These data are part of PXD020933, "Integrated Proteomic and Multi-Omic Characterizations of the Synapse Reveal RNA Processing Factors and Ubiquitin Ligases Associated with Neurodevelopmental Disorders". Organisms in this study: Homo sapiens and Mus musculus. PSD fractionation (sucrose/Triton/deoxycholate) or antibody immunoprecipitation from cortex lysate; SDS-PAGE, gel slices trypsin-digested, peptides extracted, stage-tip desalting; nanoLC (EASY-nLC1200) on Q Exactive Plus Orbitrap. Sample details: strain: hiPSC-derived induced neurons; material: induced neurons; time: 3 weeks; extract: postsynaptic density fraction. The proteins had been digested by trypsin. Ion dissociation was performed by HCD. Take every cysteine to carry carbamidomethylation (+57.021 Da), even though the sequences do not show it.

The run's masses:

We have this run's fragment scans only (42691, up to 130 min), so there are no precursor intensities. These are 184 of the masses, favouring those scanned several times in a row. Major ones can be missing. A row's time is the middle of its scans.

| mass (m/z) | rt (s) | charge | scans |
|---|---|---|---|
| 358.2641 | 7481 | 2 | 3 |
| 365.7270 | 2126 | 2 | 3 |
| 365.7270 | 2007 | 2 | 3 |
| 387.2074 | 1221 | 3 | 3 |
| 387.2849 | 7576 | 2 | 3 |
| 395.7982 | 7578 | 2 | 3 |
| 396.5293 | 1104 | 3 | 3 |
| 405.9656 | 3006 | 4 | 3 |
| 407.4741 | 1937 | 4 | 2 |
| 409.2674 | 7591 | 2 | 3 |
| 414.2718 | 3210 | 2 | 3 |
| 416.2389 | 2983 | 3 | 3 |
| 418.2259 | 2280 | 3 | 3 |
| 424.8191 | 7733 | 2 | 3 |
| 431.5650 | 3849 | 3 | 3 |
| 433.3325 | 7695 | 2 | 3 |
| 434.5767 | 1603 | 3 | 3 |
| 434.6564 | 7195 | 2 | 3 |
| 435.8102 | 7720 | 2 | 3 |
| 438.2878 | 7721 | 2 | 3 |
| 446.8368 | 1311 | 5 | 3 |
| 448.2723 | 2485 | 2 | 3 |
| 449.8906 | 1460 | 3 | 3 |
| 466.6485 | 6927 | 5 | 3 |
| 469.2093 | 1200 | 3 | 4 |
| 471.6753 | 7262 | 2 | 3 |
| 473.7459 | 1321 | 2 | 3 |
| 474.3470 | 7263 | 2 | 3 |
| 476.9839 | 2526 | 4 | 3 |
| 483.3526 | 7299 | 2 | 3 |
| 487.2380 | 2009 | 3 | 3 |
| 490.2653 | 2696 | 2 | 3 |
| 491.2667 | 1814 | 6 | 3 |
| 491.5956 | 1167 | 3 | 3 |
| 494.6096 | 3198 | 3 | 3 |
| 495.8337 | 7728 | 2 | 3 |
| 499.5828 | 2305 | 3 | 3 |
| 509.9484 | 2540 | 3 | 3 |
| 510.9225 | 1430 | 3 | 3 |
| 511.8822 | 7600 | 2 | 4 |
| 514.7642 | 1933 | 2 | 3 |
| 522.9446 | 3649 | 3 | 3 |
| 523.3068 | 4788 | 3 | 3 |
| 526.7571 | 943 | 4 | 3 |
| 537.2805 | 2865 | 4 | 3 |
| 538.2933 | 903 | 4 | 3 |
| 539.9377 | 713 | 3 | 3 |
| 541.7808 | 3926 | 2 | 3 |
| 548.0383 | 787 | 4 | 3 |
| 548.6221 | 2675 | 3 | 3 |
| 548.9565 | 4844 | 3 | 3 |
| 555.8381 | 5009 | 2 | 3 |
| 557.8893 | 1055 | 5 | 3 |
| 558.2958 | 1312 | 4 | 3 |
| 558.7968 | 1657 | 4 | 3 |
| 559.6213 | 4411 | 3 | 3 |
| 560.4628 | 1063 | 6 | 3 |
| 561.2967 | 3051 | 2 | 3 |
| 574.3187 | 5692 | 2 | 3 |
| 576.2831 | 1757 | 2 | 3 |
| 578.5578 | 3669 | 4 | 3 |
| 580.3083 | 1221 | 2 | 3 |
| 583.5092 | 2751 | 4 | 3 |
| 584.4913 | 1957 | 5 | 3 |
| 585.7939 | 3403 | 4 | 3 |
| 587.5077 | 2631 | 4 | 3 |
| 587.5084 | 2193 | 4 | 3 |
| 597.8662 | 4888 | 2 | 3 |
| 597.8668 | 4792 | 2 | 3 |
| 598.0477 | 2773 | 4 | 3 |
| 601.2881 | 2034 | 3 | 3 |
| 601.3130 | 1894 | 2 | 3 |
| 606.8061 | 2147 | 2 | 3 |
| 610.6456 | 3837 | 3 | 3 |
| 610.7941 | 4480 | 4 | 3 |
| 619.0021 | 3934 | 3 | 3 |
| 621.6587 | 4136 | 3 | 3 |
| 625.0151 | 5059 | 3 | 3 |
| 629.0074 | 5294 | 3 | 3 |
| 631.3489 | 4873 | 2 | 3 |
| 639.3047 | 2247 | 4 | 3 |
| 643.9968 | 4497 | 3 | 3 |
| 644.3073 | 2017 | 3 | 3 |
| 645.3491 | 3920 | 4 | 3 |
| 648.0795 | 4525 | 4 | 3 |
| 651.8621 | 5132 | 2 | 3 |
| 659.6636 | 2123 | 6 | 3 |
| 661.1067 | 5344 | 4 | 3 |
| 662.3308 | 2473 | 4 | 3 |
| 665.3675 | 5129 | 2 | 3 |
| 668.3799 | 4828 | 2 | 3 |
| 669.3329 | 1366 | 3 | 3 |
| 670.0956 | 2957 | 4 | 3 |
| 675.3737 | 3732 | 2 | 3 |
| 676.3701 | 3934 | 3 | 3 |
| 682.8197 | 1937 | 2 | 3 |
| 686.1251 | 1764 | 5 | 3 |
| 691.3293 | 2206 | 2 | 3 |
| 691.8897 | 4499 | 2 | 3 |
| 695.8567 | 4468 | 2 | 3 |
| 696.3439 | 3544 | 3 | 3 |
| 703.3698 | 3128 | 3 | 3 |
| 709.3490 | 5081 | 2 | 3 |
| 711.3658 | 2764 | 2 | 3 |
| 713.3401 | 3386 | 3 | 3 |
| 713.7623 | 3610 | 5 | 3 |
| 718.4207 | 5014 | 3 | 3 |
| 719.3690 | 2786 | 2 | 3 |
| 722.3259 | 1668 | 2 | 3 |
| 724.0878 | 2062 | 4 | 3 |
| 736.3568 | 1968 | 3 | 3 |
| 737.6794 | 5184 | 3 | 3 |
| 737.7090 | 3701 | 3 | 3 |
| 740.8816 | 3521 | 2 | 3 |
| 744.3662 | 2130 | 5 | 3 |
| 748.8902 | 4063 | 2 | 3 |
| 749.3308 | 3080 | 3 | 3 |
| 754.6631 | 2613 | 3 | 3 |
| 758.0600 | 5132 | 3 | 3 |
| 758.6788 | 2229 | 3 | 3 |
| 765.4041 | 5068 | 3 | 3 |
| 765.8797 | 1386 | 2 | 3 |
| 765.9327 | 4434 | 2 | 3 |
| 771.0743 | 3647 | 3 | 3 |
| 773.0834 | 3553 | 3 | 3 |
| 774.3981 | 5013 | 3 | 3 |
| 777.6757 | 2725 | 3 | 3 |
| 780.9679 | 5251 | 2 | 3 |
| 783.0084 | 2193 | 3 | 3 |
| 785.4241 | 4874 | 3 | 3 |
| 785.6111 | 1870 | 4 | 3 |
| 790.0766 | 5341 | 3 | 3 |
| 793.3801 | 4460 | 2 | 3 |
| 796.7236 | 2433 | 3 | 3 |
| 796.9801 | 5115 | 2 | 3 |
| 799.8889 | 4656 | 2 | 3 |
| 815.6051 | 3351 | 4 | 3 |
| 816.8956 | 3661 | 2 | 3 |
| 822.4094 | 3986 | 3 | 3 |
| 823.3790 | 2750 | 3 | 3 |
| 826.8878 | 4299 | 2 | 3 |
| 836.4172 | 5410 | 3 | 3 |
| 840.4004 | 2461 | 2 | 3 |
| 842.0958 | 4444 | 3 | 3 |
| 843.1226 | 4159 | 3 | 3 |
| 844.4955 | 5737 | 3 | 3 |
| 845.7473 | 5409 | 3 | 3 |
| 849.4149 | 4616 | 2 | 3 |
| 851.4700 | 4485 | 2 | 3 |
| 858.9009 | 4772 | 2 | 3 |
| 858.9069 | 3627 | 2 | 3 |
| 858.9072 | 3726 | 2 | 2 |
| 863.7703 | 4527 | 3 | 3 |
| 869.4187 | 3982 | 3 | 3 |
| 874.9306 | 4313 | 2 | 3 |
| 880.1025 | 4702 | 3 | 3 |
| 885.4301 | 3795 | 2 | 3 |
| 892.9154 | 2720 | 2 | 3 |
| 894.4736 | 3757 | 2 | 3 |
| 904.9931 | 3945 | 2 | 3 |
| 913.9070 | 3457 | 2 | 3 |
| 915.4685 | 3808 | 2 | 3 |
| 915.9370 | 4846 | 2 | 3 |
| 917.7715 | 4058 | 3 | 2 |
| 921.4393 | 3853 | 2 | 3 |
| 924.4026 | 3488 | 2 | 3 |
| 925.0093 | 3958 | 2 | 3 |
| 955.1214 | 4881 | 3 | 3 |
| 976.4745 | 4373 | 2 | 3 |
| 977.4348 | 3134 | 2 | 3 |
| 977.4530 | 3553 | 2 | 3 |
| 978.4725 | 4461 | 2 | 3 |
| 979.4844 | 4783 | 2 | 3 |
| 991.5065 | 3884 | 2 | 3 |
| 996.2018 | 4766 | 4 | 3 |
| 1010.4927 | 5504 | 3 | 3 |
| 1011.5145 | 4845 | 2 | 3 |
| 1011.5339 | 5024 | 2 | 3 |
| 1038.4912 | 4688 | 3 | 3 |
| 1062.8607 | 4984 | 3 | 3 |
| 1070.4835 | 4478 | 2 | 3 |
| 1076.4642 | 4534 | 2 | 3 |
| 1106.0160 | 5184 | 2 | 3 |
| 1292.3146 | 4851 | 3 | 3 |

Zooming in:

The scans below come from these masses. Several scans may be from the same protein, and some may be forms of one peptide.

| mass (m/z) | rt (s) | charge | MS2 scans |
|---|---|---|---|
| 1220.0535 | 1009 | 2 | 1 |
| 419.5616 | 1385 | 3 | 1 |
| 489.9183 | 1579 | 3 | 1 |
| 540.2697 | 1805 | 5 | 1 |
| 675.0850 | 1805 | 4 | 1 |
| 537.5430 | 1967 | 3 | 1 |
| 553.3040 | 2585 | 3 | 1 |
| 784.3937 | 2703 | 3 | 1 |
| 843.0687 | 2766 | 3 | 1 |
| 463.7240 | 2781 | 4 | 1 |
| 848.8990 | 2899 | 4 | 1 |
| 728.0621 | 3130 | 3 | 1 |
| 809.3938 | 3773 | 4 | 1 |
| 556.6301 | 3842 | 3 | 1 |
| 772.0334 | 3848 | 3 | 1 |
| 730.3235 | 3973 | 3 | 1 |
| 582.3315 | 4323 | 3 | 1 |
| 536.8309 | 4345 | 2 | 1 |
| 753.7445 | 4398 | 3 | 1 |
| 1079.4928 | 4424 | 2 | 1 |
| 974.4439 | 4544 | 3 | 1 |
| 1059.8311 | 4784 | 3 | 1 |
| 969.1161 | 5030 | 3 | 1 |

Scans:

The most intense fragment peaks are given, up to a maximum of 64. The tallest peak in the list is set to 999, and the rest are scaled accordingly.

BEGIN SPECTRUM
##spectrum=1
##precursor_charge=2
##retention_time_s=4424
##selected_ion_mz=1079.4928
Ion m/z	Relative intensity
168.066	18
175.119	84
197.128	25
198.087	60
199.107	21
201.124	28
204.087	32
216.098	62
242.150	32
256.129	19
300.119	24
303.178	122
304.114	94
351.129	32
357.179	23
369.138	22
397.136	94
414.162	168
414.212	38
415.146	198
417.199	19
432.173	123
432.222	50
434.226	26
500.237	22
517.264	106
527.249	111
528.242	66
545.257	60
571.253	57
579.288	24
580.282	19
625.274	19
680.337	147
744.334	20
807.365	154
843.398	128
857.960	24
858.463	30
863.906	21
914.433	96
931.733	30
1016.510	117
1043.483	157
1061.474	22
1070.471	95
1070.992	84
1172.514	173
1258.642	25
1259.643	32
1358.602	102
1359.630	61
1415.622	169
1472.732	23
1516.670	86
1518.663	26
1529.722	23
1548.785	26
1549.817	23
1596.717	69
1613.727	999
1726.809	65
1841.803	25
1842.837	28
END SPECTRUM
Peptide candidates:
* QSTDLPTGWEEAYTFEGAR [high]
From: Pleckstrin homology domain-containing family A member 5 (PLEKHA5, Q9HAU0)
What each peak is:
y1	175.119
b2-18	198.087
int PT	199.107
b2	216.098
int PTG	256.129
b3-17	300.119
y3	303.178
int STD	304.114
b4-18	414.162
y4-18	414.212
b4-17	415.146
int STDL	417.199
b4	432.173
y4	432.222
a5	517.264
b5-18	527.249
b5	545.257
int PTGWE	571.253
y5	579.288
y6	680.337
y14^2	807.365
y7	843.398
y15^2	863.906
y8	914.433
y9	1043.483
y10	1172.514
y11	1358.602
y12	1415.622
y13	1516.670
y14	1613.727
y15	1726.809

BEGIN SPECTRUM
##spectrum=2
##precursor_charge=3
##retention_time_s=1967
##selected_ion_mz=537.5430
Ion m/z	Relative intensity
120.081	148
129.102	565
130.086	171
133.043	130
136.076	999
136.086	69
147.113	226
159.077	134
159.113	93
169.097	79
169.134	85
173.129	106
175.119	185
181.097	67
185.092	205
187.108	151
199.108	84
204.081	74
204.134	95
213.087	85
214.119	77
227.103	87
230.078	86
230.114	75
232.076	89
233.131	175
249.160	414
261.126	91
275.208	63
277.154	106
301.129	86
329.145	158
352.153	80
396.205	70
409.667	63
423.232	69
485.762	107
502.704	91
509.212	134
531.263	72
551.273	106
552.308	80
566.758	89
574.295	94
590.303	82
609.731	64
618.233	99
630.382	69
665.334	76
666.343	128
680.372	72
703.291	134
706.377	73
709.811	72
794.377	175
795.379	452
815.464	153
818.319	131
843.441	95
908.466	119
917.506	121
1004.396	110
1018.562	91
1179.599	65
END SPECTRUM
Peptide candidates:
* DPYCAWDGHSCSR [high]
From: Semaphorin-3C (SEMA3C, Q99985)
What each peak is:
imm(C(cam))	133.043
imm(Y)	136.076
y1	175.119
a2	185.092
b2	213.087
y6^2	352.153
y7^2	409.667
y8^2	502.704
y4	509.212
y10-17^2	609.731
y10^2	618.233
y6	703.291
y7	818.319
y8	1004.396

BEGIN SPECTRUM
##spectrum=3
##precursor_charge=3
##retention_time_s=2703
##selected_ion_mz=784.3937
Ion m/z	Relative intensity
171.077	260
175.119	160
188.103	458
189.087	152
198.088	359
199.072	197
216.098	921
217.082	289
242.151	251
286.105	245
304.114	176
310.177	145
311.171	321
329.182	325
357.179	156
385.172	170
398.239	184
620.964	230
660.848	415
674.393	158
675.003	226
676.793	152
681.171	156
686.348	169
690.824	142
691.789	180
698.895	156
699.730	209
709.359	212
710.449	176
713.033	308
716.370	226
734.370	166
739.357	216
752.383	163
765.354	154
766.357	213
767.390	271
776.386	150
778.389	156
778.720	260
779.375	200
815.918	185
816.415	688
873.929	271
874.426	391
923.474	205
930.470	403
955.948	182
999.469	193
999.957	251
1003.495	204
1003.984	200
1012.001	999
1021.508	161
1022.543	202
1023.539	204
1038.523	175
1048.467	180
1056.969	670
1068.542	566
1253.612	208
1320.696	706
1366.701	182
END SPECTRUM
Peptide candidates:
* NTIYLDHQLSQDEGRGTLYK [high]
From: a variant or close relative of Pleckstrin homology domain-containing family A member 5 (PLEKHA5, Q9HAU0)
What each peak is:
a2	188.103
b2-18	198.088
b2-17	199.072
b2	216.098
int QL	242.151
y2	310.177
b3-18	311.171
b3	329.182
y17^3	675.003
p-18^3	778.389
p-17^3	778.720
b13^2	779.375
y14^2	816.415
y15^2	873.929
y15^2 M+1	874.426
y16^2	930.470
b17-18^2	955.948
y17-17^2	1003.495
y17^2	1012.001
b18^2	1021.508
y9	1038.523
y18^2	1068.542
y11	1253.612
y12	1366.701

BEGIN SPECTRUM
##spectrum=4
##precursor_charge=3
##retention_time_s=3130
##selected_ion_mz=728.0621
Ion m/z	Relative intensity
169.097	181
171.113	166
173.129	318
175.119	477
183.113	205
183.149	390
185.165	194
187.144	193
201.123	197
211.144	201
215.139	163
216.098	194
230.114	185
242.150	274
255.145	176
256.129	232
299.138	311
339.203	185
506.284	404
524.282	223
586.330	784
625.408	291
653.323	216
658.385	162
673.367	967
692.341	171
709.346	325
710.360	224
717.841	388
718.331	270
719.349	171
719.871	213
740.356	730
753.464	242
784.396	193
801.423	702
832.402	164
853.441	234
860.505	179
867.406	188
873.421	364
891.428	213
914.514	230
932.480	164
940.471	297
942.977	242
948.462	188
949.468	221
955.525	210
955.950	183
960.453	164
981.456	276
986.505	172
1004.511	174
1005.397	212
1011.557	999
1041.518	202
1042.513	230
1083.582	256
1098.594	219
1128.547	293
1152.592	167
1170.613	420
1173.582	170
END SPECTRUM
Peptide candidates:
* KGLNVIGASDQSPLQSPSNLR selected as M+1 [high]
From: Pleckstrin homology domain-containing family A member 5 (PLEKHA5, Q9HAU0)
What each peak is:
b2-17	169.097
y1	175.119
int GAS	216.098
int IGA	242.150
int PSN	299.138
int PLQ	339.203
y9^2	506.284
y5	586.330
b6	625.408
y6	673.367
b8	753.464
y7-17	784.396
y7	801.423
y8	914.514
b10	955.525
y9	1011.557
b11	1083.582
y10	1098.594
b12	1170.613

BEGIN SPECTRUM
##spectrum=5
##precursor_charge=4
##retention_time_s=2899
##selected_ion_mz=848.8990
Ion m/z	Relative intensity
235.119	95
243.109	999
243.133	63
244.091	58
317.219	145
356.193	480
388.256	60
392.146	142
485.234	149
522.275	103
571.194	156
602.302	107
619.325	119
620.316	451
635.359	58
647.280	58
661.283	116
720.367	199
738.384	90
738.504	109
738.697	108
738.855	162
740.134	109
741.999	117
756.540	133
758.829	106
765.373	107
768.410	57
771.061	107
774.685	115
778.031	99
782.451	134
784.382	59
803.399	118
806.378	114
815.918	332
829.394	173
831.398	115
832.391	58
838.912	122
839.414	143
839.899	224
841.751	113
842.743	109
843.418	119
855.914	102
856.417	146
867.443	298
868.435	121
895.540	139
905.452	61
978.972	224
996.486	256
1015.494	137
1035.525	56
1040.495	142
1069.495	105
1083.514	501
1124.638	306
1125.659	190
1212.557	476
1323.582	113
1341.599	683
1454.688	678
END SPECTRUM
Peptide candidates:
* HPVTGQPSQDNCIFVVNEQTVATM[Oxidation]TSEEKK selected as M+2 [low]
* HPVTGQPSQDN[Deamidated]CIFVVNEQTVATM[Oxidation]TSEEKK selected as M+1 [very low]
* HPVTGQPSQ[Deamidated]DNCIFVVNEQTVATM[Oxidation]TSEEKK selected as M+1 [very low]
Either deamidation, or the instrument picked a heavier isotope.
From: Pleckstrin homology domain-containing family A member 5 (PLEKHA5, Q9HAU0)
What each peak is for the leading candidate:
b2	235.119
y8^2	485.234
b6-18	602.302
b6	620.316
b12^2	661.283
y14^2	806.378
y15^2	855.914
y15^2 M+1	856.417
y16^2	905.452
y17^2	978.972
y18^2	1035.525
y9	1040.495

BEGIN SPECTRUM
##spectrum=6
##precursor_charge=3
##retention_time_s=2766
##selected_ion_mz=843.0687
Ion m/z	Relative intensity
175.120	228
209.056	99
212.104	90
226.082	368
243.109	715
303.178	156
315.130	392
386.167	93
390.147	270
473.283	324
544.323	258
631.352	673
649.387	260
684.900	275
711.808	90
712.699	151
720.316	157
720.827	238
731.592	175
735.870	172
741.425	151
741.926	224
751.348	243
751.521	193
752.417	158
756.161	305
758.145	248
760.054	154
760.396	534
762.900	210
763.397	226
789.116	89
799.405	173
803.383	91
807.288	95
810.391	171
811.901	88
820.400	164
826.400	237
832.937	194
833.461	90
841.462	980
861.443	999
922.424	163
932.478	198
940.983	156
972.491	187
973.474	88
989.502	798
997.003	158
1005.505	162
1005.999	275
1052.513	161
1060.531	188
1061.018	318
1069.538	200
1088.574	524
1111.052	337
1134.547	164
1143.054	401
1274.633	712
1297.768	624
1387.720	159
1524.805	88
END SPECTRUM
Peptide candidates:
* NQM[Oxidation]QEQLDHLGEVQTESAGIQR [high]
From: Pleckstrin homology domain-containing family A member 5 (PLEKHA5, Q9HAU0)
What each peak is:
y1	175.120
b2-17	226.082
b2	243.109
y2	303.178
int QEQ	386.167
b3	390.147
y4	473.283
y5	544.323
y6	631.352
b12-17^2	711.808
b12^2	720.316
y7	760.396
y14^2	762.900
y14^2 M+1	763.397
y15-17^2	811.901
y15^2	820.400
y8	861.443
y17-17^2	932.478
y17^2	940.983
y9-17	972.491
y9	989.502
y18-17^2	997.003
y18^2	1005.505
y18^2 M+1	1005.999
y19-18^2	1060.531
y19-17^2	1061.018
y19^2	1069.538
y10	1088.574
y20-64^2	1111.052
y20-17^2	1134.547
y20^2	1143.054
y12	1274.633
y13	1387.720
y14	1524.805

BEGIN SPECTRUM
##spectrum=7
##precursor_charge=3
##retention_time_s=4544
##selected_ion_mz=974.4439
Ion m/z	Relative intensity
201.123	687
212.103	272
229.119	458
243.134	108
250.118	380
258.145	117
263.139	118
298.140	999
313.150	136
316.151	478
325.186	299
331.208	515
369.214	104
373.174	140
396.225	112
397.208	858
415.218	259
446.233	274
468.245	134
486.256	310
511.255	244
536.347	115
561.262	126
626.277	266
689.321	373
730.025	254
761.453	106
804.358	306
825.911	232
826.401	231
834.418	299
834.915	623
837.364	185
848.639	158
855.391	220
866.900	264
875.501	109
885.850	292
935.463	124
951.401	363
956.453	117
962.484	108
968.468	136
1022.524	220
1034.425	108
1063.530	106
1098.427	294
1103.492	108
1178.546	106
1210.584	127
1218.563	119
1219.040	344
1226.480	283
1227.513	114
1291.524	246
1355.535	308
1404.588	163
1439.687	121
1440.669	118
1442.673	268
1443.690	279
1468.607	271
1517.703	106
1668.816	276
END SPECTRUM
Peptide candidates:
* DISVAPLNADDQTLLEQM[Oxidation]M[Oxidation]DQDDGVR [high]
From: Solute carrier family 53 member 1 (XPR1, Q9UBH6)
What each peak is:
a2	201.123
b2	229.119
int LE	243.134
int SVA	258.145
b3-18	298.140
b3	316.151
int PLN	325.186
y3	331.208
int APLN	396.225
b4-18	397.208
b4	415.218
y4	446.233
b5-18	468.245
b5	486.256
int PLNAD	511.255
y5	561.262
int PLNADD	626.277
y6	689.321
y7	804.358
y8	951.401
y9-64	1034.425
y9	1098.427
y10	1226.480
y11-64	1291.524
y11	1355.535
y12	1468.607
y13-64	1517.703

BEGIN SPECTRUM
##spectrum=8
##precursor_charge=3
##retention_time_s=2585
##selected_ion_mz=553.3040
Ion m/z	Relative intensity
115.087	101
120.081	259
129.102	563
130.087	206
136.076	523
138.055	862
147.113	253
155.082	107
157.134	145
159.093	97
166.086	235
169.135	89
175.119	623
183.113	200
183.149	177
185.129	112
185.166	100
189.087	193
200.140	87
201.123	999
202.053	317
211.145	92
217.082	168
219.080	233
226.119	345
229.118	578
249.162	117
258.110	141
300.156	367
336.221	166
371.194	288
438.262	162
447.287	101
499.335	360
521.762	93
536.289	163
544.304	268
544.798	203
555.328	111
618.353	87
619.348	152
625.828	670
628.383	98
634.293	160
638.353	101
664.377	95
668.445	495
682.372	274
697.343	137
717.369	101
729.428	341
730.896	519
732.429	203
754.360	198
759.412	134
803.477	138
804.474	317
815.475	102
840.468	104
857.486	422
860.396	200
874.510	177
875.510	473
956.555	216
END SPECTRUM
Peptide candidates:
* AM[Oxidation]LDAALVQTEPVKR [fairly high]
From: Pleckstrin homology domain-containing family A member 5 (PLEKHA5, Q9HAU0)
What each peak is:
b2-64	155.082
y1	175.119
b2	219.080
y4	499.335
y5	628.383
b7-64	638.353
y6	729.428
y7	857.486
y8	956.555

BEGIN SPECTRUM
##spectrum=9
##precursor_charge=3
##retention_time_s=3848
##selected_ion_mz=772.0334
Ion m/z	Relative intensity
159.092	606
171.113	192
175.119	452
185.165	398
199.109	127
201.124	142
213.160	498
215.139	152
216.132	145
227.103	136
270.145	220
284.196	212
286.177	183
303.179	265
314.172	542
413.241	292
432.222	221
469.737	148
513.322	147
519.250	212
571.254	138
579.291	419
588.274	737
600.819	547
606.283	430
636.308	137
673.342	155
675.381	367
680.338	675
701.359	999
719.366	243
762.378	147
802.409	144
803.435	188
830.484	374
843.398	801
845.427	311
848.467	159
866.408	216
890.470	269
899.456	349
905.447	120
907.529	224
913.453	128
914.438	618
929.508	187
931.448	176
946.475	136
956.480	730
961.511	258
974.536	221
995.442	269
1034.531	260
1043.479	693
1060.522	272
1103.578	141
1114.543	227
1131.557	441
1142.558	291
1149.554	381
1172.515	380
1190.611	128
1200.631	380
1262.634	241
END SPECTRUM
Compared with scan 1, this peptide measures about 156.11 Da heavier. Shared peaks include that scan's y3, y4, y5, y6, y7, y8, y9 and y10. Moved by the same mass: scan 1's b4 to 588.274 (b5 here), b5 to 701.359 (b6 here).
Peptide candidates:
* RQSTDLPTGWEEAYTFEGAR [high]
From: Pleckstrin homology domain-containing family A member 5 (PLEKHA5, Q9HAU0)
What each peak is:
imm(W)	159.092
int PT-28	171.113
y1	175.119
int PT	199.109
y3	303.179
y4	432.222
b9-18^2	469.737
b5-17	571.254
y5	579.291
b5	588.274
b11^2	636.308
y6	680.338
b6	701.359
y7	843.398
b8	899.456
y8	914.438
b9	956.480
y9	1043.479
b10	1142.558
y10	1172.515

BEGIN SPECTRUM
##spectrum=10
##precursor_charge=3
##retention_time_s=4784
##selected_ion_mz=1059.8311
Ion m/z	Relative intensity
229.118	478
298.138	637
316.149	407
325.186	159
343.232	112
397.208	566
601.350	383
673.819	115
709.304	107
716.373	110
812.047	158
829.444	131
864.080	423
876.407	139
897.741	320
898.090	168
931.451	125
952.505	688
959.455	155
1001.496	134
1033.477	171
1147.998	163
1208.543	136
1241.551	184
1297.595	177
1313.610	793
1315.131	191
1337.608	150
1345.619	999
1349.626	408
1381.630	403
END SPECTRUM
Peptide candidates:
* DISVAPLNADDQTLLEQM[Oxidation]MDQDDGVRNR selected as M+2 [low]
* DISVAPLNADDQTLLEQMM[Oxidation]DQDDGVRNR selected as M+2 [low]
Positional isomers that this scan does not fully resolve.
From: Solute carrier family 53 member 1 (XPR1, Q9UBH6)
What each peak is for the leading candidate:
b2	229.118
b3-18	298.138
b3	316.149
int PLN	325.186
b4-18	397.208
y5	601.350
y6	716.373
y8	959.455
y19^2	1147.998
y23-64^2	1313.610
y23^2	1345.619

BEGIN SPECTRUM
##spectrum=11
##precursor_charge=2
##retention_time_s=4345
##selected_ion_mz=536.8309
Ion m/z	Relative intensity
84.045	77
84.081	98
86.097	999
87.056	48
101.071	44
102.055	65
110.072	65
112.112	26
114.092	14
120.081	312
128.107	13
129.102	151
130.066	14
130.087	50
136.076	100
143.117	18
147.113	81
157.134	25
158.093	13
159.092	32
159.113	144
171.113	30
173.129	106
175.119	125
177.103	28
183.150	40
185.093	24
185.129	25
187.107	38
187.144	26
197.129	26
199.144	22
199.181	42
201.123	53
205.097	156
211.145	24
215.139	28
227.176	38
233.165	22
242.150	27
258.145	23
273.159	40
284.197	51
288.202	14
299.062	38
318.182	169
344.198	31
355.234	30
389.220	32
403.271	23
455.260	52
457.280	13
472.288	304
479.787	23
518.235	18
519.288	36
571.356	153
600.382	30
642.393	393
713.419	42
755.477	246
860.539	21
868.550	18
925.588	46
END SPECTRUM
Peptide candidates:
* FGLLAVPSIR [high]
From: Tetratricopeptide repeat protein 28 (TTC28, Q96AY4)
What each peak is:
imm(L/I)	86.097
imm(F)	120.081
int GL-28	143.117
int LA-28	157.134
y1-17	158.093
int GL	171.113
int SI-28	173.129
y1	175.119
a2	177.103
int PS	185.093
int LA	185.129
int VP	197.129
int LL-28	199.181
int SI	201.123
b2	205.097
int LL	227.176
int GLL	284.197
y2	288.202
b3	318.182
int GLLA	355.234
y4-17	455.260
y4	472.288
y5	571.356
y6	642.393
y7	755.477
y9	925.588

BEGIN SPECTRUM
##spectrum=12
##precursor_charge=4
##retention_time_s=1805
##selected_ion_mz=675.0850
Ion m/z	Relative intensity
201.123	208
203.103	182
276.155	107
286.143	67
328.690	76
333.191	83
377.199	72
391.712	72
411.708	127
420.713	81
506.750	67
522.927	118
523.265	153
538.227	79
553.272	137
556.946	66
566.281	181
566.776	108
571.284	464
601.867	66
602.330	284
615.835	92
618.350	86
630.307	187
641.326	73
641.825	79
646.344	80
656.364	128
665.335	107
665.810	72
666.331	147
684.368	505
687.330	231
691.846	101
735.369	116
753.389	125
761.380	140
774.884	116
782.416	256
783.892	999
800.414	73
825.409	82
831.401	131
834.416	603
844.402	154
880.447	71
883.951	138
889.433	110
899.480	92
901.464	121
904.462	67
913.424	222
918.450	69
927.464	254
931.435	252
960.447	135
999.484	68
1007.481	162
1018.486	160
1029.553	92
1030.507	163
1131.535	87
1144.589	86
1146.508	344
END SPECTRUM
Peptide candidates:
* TRPESICSVTPSTHDKTLGPGAEEK [high]
From: Pleckstrin homology domain-containing family A member 5 (PLEKHA5, Q9HAU0)
What each peak is:
int SI	201.123
y3^2	203.103
y2	276.155
b5^2	286.143
y8-18^2	391.712
b9-18^2	506.750
y15^3	522.927
y15^3 M+1	523.265
int PSTHD	538.227
b5-18	553.272
b10^2	566.281
b5	571.284
y6	630.307
y12^2	641.326
y12^2 M+1	641.825
b6	684.368
y7	687.330
y13^2	691.846
y14^2	735.369
y15-18^2	774.884
y8-18	782.416
y15^2	783.892
y8	800.414
y16-18^2	825.409
y16^2	834.416
b7	844.402
y17^2	883.951
y9	901.464
b8-18	913.424
y18-18^2	918.450
y18^2	927.464
b8	931.435
y19^2	1007.481
y10	1029.553
b9	1030.507
b10	1131.535
y11	1144.589
Likely co-fragmented peptide: TTGEENDPATWK (2+, m/z 674.80): y2 333.191, y5 602.330, y7 831.401, y8 960.447, y10 1146.508

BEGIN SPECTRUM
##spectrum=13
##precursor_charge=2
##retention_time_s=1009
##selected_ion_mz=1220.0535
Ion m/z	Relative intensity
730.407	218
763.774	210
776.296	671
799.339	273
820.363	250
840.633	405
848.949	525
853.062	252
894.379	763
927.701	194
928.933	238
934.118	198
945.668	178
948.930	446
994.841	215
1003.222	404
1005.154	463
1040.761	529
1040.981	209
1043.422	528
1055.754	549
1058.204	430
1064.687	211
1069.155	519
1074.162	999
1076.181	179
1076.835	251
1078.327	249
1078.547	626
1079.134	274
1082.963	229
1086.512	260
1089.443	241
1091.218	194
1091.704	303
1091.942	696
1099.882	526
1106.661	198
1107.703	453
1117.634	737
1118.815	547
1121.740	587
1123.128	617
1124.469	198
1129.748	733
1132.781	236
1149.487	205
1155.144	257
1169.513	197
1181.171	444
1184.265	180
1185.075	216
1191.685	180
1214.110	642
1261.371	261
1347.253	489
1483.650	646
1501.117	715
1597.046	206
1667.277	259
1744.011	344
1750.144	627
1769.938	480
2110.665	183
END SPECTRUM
Peptide candidates: unassigned

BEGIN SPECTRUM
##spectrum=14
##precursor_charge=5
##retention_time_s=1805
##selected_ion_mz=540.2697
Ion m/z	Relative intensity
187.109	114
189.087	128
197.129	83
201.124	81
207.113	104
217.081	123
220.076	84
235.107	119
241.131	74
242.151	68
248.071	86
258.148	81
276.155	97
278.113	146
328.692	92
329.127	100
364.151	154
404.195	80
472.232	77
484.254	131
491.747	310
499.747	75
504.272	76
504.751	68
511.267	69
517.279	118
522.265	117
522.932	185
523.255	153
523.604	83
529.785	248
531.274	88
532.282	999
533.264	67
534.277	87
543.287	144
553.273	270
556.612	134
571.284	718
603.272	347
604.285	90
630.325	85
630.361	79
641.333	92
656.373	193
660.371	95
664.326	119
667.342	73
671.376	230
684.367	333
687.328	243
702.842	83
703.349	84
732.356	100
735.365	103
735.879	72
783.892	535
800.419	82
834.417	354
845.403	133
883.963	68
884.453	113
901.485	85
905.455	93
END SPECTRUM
Same neutral mass as scan 12, at another charge and at about the same time. Recurring here: scan 12's y7, y8, y12^2, y14^2, y15^2, y15^3, y16^2 and y17^2.
Peptide candidates:
* TRPESICSVTPSTHDKTLGPGAEEK [high]
From: Pleckstrin homology domain-containing family A member 5 (PLEKHA5, Q9HAU0)
What each peak is:
b2-17	241.131
y2-18	258.148
y2	276.155
b4	484.254
y15^3	522.932
y5	533.264
a5	543.287
b5-18	553.273
y16^3	556.612
b5	571.284
y12^2	641.333
a6	656.373
b6-17	667.342
b6	684.367
y7	687.328
y14^2	735.365
y15^2	783.892
y8	800.419
y16^2	834.417
y17^2	883.963
y9-17	884.453

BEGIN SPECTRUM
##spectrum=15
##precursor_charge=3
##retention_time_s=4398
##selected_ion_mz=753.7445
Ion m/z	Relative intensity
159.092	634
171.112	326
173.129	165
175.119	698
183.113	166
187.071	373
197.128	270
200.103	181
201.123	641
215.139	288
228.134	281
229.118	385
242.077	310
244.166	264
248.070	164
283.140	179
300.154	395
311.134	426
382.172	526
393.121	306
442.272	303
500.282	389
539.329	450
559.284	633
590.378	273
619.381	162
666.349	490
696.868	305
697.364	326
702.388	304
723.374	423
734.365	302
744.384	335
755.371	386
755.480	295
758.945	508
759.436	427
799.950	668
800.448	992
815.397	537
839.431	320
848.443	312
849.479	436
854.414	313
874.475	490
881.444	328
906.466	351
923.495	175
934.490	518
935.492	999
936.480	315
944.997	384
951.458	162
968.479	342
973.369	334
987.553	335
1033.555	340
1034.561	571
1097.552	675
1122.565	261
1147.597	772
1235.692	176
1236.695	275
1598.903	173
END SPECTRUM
Peptide candidates:
* QAGAAYVPELTQQFPLKLER [fairly high]
From: DENN domain-containing protein 2A (DENND2A, Q9ULE3)
What each peak is:
y1	175.119
b2	200.103
b4-17	311.134
b5-17	382.172
y6	755.480
y13^2	799.950
y13^2 M+1	800.448
y14^2	849.479
y13	1598.903

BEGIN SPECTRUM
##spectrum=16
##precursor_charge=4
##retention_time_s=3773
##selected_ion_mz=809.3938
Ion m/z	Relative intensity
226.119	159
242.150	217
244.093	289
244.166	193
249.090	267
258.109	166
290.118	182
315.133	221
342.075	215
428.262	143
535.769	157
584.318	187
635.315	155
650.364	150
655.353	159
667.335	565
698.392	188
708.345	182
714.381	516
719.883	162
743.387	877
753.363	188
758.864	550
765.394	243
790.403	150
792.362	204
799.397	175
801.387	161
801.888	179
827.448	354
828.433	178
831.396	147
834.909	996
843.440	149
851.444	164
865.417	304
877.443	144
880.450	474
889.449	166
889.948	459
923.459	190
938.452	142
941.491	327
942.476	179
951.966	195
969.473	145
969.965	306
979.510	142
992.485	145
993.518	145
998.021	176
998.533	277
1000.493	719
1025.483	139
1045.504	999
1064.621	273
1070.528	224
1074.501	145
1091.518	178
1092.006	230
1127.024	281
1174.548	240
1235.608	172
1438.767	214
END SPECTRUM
Peptide candidates:
* ERPISMINEASNYNVTSDYAVHPMSPVGR [fairly high]
From: Pleckstrin homology domain-containing family A member 5 (PLEKHA5, Q9HAU0)
What each peak is:
int NEA	315.133
y4	428.262
b9^2	535.769
y13^2	708.345
y7	743.387
b13^2	753.363
y14^2	758.864
y15-18^2	799.397
b14-18^2	801.387
b14-18^2 M+1	801.888
b7	827.448
b22^3	831.396
y16^2	865.417
y8	880.450
y17-17^2	938.452
b8	941.491
y9	979.510
b9	1070.528
y20-17^2	1074.501

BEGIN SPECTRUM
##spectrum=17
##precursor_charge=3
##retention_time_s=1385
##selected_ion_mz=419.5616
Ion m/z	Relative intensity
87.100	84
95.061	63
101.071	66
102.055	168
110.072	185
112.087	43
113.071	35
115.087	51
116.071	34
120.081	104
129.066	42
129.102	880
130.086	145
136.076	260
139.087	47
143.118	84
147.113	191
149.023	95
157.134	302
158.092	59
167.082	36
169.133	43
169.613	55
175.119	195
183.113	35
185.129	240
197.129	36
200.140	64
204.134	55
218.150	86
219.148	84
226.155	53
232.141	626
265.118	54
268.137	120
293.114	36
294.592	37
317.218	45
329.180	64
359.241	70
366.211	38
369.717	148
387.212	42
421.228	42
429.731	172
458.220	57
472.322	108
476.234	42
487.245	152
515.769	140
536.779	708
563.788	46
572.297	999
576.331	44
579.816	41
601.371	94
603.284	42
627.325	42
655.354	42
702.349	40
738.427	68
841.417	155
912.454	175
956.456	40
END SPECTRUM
Peptide candidates:
* IAVDRVNAADGR [high]
From: Semaphorin-3C (SEMA3C, Q99985)
What each peak is:
imm(R-17)	112.087
a2	157.134
y1-17	158.092
y1	175.119
b2	185.129
y2	232.141
y8^2	429.731
y9^2	487.245
y10^2	536.779
y11-17^2	563.788
y11^2	572.297
y6	603.284
y7	702.349
y9-17	956.456

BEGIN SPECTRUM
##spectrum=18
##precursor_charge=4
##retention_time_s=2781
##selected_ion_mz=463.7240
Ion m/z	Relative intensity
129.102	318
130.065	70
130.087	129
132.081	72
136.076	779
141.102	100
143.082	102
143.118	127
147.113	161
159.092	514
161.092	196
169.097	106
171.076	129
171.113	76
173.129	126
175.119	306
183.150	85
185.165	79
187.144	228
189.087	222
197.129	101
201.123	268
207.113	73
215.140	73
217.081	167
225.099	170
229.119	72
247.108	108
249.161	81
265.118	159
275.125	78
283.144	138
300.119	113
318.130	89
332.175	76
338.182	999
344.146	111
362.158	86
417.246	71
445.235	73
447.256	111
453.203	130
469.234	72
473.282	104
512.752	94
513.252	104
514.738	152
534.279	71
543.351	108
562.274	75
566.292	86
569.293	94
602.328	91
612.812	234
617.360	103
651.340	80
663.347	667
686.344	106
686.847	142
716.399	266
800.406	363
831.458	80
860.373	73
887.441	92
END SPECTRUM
Peptide candidates:
* TSEYFSLSHHPLDYR [high]
From: Semaphorin-3C (SEMA3C, Q99985)
What each peak is:
imm(Y)	136.076
a2	161.092
b2-18	171.076
int SL-28	173.129
y1	175.119
b2	189.087
int SL	201.123
int SE	217.081
int SH	225.099
int LD	229.119
int HH	275.125
b3-18	300.119
b3	318.130
y5^2	332.175
y2	338.182
int SHH-18	344.146
int SHH	362.158
y3	453.203
y7^2	469.234
y8^2	512.752
y8^2 M+1	513.252
y4	566.292
y9^2	569.293
y10^2	612.812
y5	663.347
y11^2	686.344
y11^2 M+1	686.847
y6	800.406

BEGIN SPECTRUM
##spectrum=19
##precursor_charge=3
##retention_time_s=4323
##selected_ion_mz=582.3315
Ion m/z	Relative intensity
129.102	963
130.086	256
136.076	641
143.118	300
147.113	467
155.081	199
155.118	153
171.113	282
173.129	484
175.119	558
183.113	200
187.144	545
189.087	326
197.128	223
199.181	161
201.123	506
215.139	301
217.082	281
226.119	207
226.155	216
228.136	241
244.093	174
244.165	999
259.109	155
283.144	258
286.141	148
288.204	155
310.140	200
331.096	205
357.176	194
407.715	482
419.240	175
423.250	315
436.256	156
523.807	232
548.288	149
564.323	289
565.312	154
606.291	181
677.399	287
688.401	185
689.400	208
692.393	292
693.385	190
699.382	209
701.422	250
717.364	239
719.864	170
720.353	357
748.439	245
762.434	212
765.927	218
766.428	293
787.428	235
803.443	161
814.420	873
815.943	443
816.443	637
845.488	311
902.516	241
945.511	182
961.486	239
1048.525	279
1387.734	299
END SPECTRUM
Peptide candidates:
* LTFPVRDGVVLEPFR [fairly high]
* LGGEILDYRDLAALPK selected as M+1 [very low]
Another sequence also explains some of the peaks.
From: Zinc finger MIZ domain-containing protein 2 (ZMIZ2, Q8NF64) (or a close relative)
What each peak is for the leading candidate:
y1	175.119
a2	187.144
b2-18	197.128
b2	215.139
y3	419.240
y4	548.288
y12^2	692.393
y13^2	765.927
y13^2 M+1	766.428
y14^2	816.443

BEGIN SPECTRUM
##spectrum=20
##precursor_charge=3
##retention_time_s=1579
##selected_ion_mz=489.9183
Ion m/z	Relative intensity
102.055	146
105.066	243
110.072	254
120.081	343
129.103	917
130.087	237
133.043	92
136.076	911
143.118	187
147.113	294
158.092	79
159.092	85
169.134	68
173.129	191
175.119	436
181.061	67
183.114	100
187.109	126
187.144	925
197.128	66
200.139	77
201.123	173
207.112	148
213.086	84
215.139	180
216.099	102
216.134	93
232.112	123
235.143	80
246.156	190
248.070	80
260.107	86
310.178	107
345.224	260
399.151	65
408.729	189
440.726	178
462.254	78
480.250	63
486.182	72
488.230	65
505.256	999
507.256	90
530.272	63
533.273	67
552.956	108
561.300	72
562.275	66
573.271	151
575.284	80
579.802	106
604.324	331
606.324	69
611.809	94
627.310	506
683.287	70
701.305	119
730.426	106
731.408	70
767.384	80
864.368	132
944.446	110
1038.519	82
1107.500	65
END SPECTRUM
Peptide candidates:
* TLSQDEGRGTLYK [high]
From: Pleckstrin homology domain-containing family A member 5 (PLEKHA5, Q9HAU0)
What each peak is:
imm(E)	102.055
y1-18	129.103
y1-17	130.087
imm(Y)	136.076
y1	147.113
a2	187.144
b2-18	197.128
b2	215.139
y2	310.178
y8^2	462.254
y10-17^2	575.284
b11^2	579.802
y11^2	627.310
b9	944.446
y9	1038.519
Likely co-fragmented peptide: SKPDEGSYVCVAR (3+, m/z 489.90): y1 175.119, b2 216.134, y2 246.156, y3 345.224, y4 505.256, y5 604.324, y6 767.384

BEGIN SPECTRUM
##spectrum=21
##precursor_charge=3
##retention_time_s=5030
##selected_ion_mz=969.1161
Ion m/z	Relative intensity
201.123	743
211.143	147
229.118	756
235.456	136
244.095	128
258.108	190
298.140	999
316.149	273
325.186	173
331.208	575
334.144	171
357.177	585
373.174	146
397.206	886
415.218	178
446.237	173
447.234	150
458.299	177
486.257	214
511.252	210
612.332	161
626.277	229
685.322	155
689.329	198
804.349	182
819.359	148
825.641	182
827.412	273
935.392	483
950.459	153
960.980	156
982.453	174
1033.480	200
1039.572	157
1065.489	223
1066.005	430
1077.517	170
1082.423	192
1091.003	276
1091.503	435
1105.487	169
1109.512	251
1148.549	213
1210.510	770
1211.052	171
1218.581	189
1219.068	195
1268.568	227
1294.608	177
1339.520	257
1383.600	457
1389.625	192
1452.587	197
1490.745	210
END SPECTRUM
Compared with scan 7, this peptide measures about 15.98 Da lighter. The peaks in common include scan 7's b2, b3, b4, b5, y3, y4, y6 and y7. Moved by the same mass: scan 7's y9 to 1082.423.
Peptide candidates:
* DISVAPLNADDQTLLEQM[Oxidation]MDQDDGVR [high]
From: Solute carrier family 53 member 1 (XPR1, Q9UBH6)
What each peak is:
a2	201.123
int PL	211.143
b2	229.118
int DQ	244.095
int EQ	258.108
b3-18	298.140
b3	316.149
int PLN	325.186
y3	331.208
b4-18	397.206
b4	415.218
y4	446.237
b5	486.257
int PLNAD	511.252
int PLNADD	626.277
y6	689.329
y7	804.349
y8	935.392
y9	1082.423
y19^2	1105.487
y11	1339.520
y12	1452.587

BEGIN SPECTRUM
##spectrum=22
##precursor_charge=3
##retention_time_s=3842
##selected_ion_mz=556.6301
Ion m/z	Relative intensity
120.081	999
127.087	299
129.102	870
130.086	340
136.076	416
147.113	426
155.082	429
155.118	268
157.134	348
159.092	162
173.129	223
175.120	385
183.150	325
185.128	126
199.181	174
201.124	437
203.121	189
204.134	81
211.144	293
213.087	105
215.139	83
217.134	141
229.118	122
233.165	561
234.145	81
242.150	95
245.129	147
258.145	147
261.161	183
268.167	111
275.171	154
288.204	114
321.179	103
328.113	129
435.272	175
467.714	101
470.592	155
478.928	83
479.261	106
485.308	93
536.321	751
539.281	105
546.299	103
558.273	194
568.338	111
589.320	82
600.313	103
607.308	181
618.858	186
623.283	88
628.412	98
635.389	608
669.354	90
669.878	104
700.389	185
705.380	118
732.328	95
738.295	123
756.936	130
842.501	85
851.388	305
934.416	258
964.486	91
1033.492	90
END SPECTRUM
Peptide candidates:
* TTKEFPDDVVTFIR [fairly high]
From: Semaphorin-3C (SEMA3C, Q99985)
What each peak is:
imm(F)	120.081
y1	175.120
y2	288.204
int PDD	328.113
y3	435.272
b8^2	467.714
y4	536.321
b10-17^2	558.273
b5	607.308
y5	635.389
b8	934.416
b9	1033.492

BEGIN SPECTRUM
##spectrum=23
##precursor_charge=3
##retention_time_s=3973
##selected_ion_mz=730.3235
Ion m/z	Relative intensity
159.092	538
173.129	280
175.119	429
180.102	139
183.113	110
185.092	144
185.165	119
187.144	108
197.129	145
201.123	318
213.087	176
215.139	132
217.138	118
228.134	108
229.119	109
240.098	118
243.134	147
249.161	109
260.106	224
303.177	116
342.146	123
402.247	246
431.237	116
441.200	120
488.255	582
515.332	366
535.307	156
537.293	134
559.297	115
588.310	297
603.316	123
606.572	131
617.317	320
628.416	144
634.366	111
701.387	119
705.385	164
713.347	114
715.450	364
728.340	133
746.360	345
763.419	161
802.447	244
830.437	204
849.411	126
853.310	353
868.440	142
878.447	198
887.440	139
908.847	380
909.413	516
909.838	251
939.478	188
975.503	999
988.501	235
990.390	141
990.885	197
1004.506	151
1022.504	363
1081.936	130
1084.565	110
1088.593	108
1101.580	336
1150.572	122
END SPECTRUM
Peptide candidates:
* SMRDDTM[Oxidation]WQLYEWQQR [medium]
* SM[Oxidation]RDDTMWQLYEWQQR [very low]
Positional isomers that this scan does not fully resolve.
From: Pleckstrin homology domain-containing family A member 5 (PLEKHA5, Q9HAU0)
What each peak is for the leading candidate:
imm(W)	159.092
y1	175.119
y2	303.177
y3	431.237
y4	617.317
y5-18	728.340
y5	746.360
b7	853.310
y6	909.413
y7-18	1004.506
y7	1022.504
y8	1150.572

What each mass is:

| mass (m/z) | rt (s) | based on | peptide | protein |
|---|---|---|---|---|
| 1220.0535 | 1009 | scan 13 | not assigned | - |
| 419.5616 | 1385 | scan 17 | IAVDRVNAADGR | SEMA3C |
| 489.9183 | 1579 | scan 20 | TLSQDEGRGTLYK | PLEKHA5 |
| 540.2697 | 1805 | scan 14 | TRPESICSVTPSTHDKTLGPGAEEK | PLEKHA5 |
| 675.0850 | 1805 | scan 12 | TRPESICSVTPSTHDKTLGPGAEEK | PLEKHA5 |
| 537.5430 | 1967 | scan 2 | DPYCAWDGHSCSR | SEMA3C |
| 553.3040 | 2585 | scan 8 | AM[Oxidation]LDAALVQTEPVKR | PLEKHA5 |
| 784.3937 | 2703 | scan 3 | NTIYLDHQLSQDEGRGTLYK | a variant or close relative of PLEKHA5 |
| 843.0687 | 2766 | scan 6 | NQM[Oxidation]QEQLDHLGEVQTESAGIQR | PLEKHA5 |
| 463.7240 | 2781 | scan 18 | TSEYFSLSHHPLDYR | SEMA3C |
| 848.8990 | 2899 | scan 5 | HPVTGQPSQDNCIFVVNEQTVATM[Oxidation]TSEEKK selected as M+2 (uncertain) | PLEKHA5 |
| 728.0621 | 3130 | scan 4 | KGLNVIGASDQSPLQSPSNLR selected as M+1 | PLEKHA5 |
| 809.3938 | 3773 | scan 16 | ERPISMINEASNYNVTSDYAVHPMSPVGR | PLEKHA5 |
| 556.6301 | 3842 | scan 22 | TTKEFPDDVVTFIR | SEMA3C |
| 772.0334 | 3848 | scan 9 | RQSTDLPTGWEEAYTFEGAR | PLEKHA5 |
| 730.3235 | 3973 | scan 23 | SMRDDTM[Oxidation]WQLYEWQQR (site uncertain) | PLEKHA5 |
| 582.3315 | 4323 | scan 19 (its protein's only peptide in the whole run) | LTFPVRDGVVLEPFR | ZMIZ2 (or a close relative) (rests on one peptide) |
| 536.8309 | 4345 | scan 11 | FGLLAVPSIR | TTC28 |
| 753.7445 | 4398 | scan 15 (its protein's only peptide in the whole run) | QAGAAYVPELTQQFPLKLER | DENND2A (rests on one peptide) |
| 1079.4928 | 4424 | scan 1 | QSTDLPTGWEEAYTFEGAR | PLEKHA5 |
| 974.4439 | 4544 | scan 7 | DISVAPLNADDQTLLEQM[Oxidation]M[Oxidation]DQDDGVR | XPR1 |
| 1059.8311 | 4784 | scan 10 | DISVAPLNADDQTLLEQM[Oxidation]MDQDDGVRNR selected as M+2 (site uncertain) | XPR1 |
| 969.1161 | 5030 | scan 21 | DISVAPLNADDQTLLEQM[Oxidation]MDQDDGVR | XPR1 |

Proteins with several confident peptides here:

- Scans 1, 3, 4, 5, 6, 8, 9, 12, 14, 16, 20 and 23: 11 peptides of Pleckstrin homology domain-containing family A member 5 (PLEKHA5, Q9HAU0) or of its close relatives.
- Scans 2, 17, 18 and 22: 4 peptides of Semaphorin-3C (SEMA3C, Q99985). These scans cover residues 41-55, 389-402, 432-443 and 529-541 of its 751 residues.
- Scans 7, 10 and 21: 2 peptides of Solute carrier family 53 member 1 (XPR1, Q9UBH6). These scans cover residues 628-655 of its 696 residues.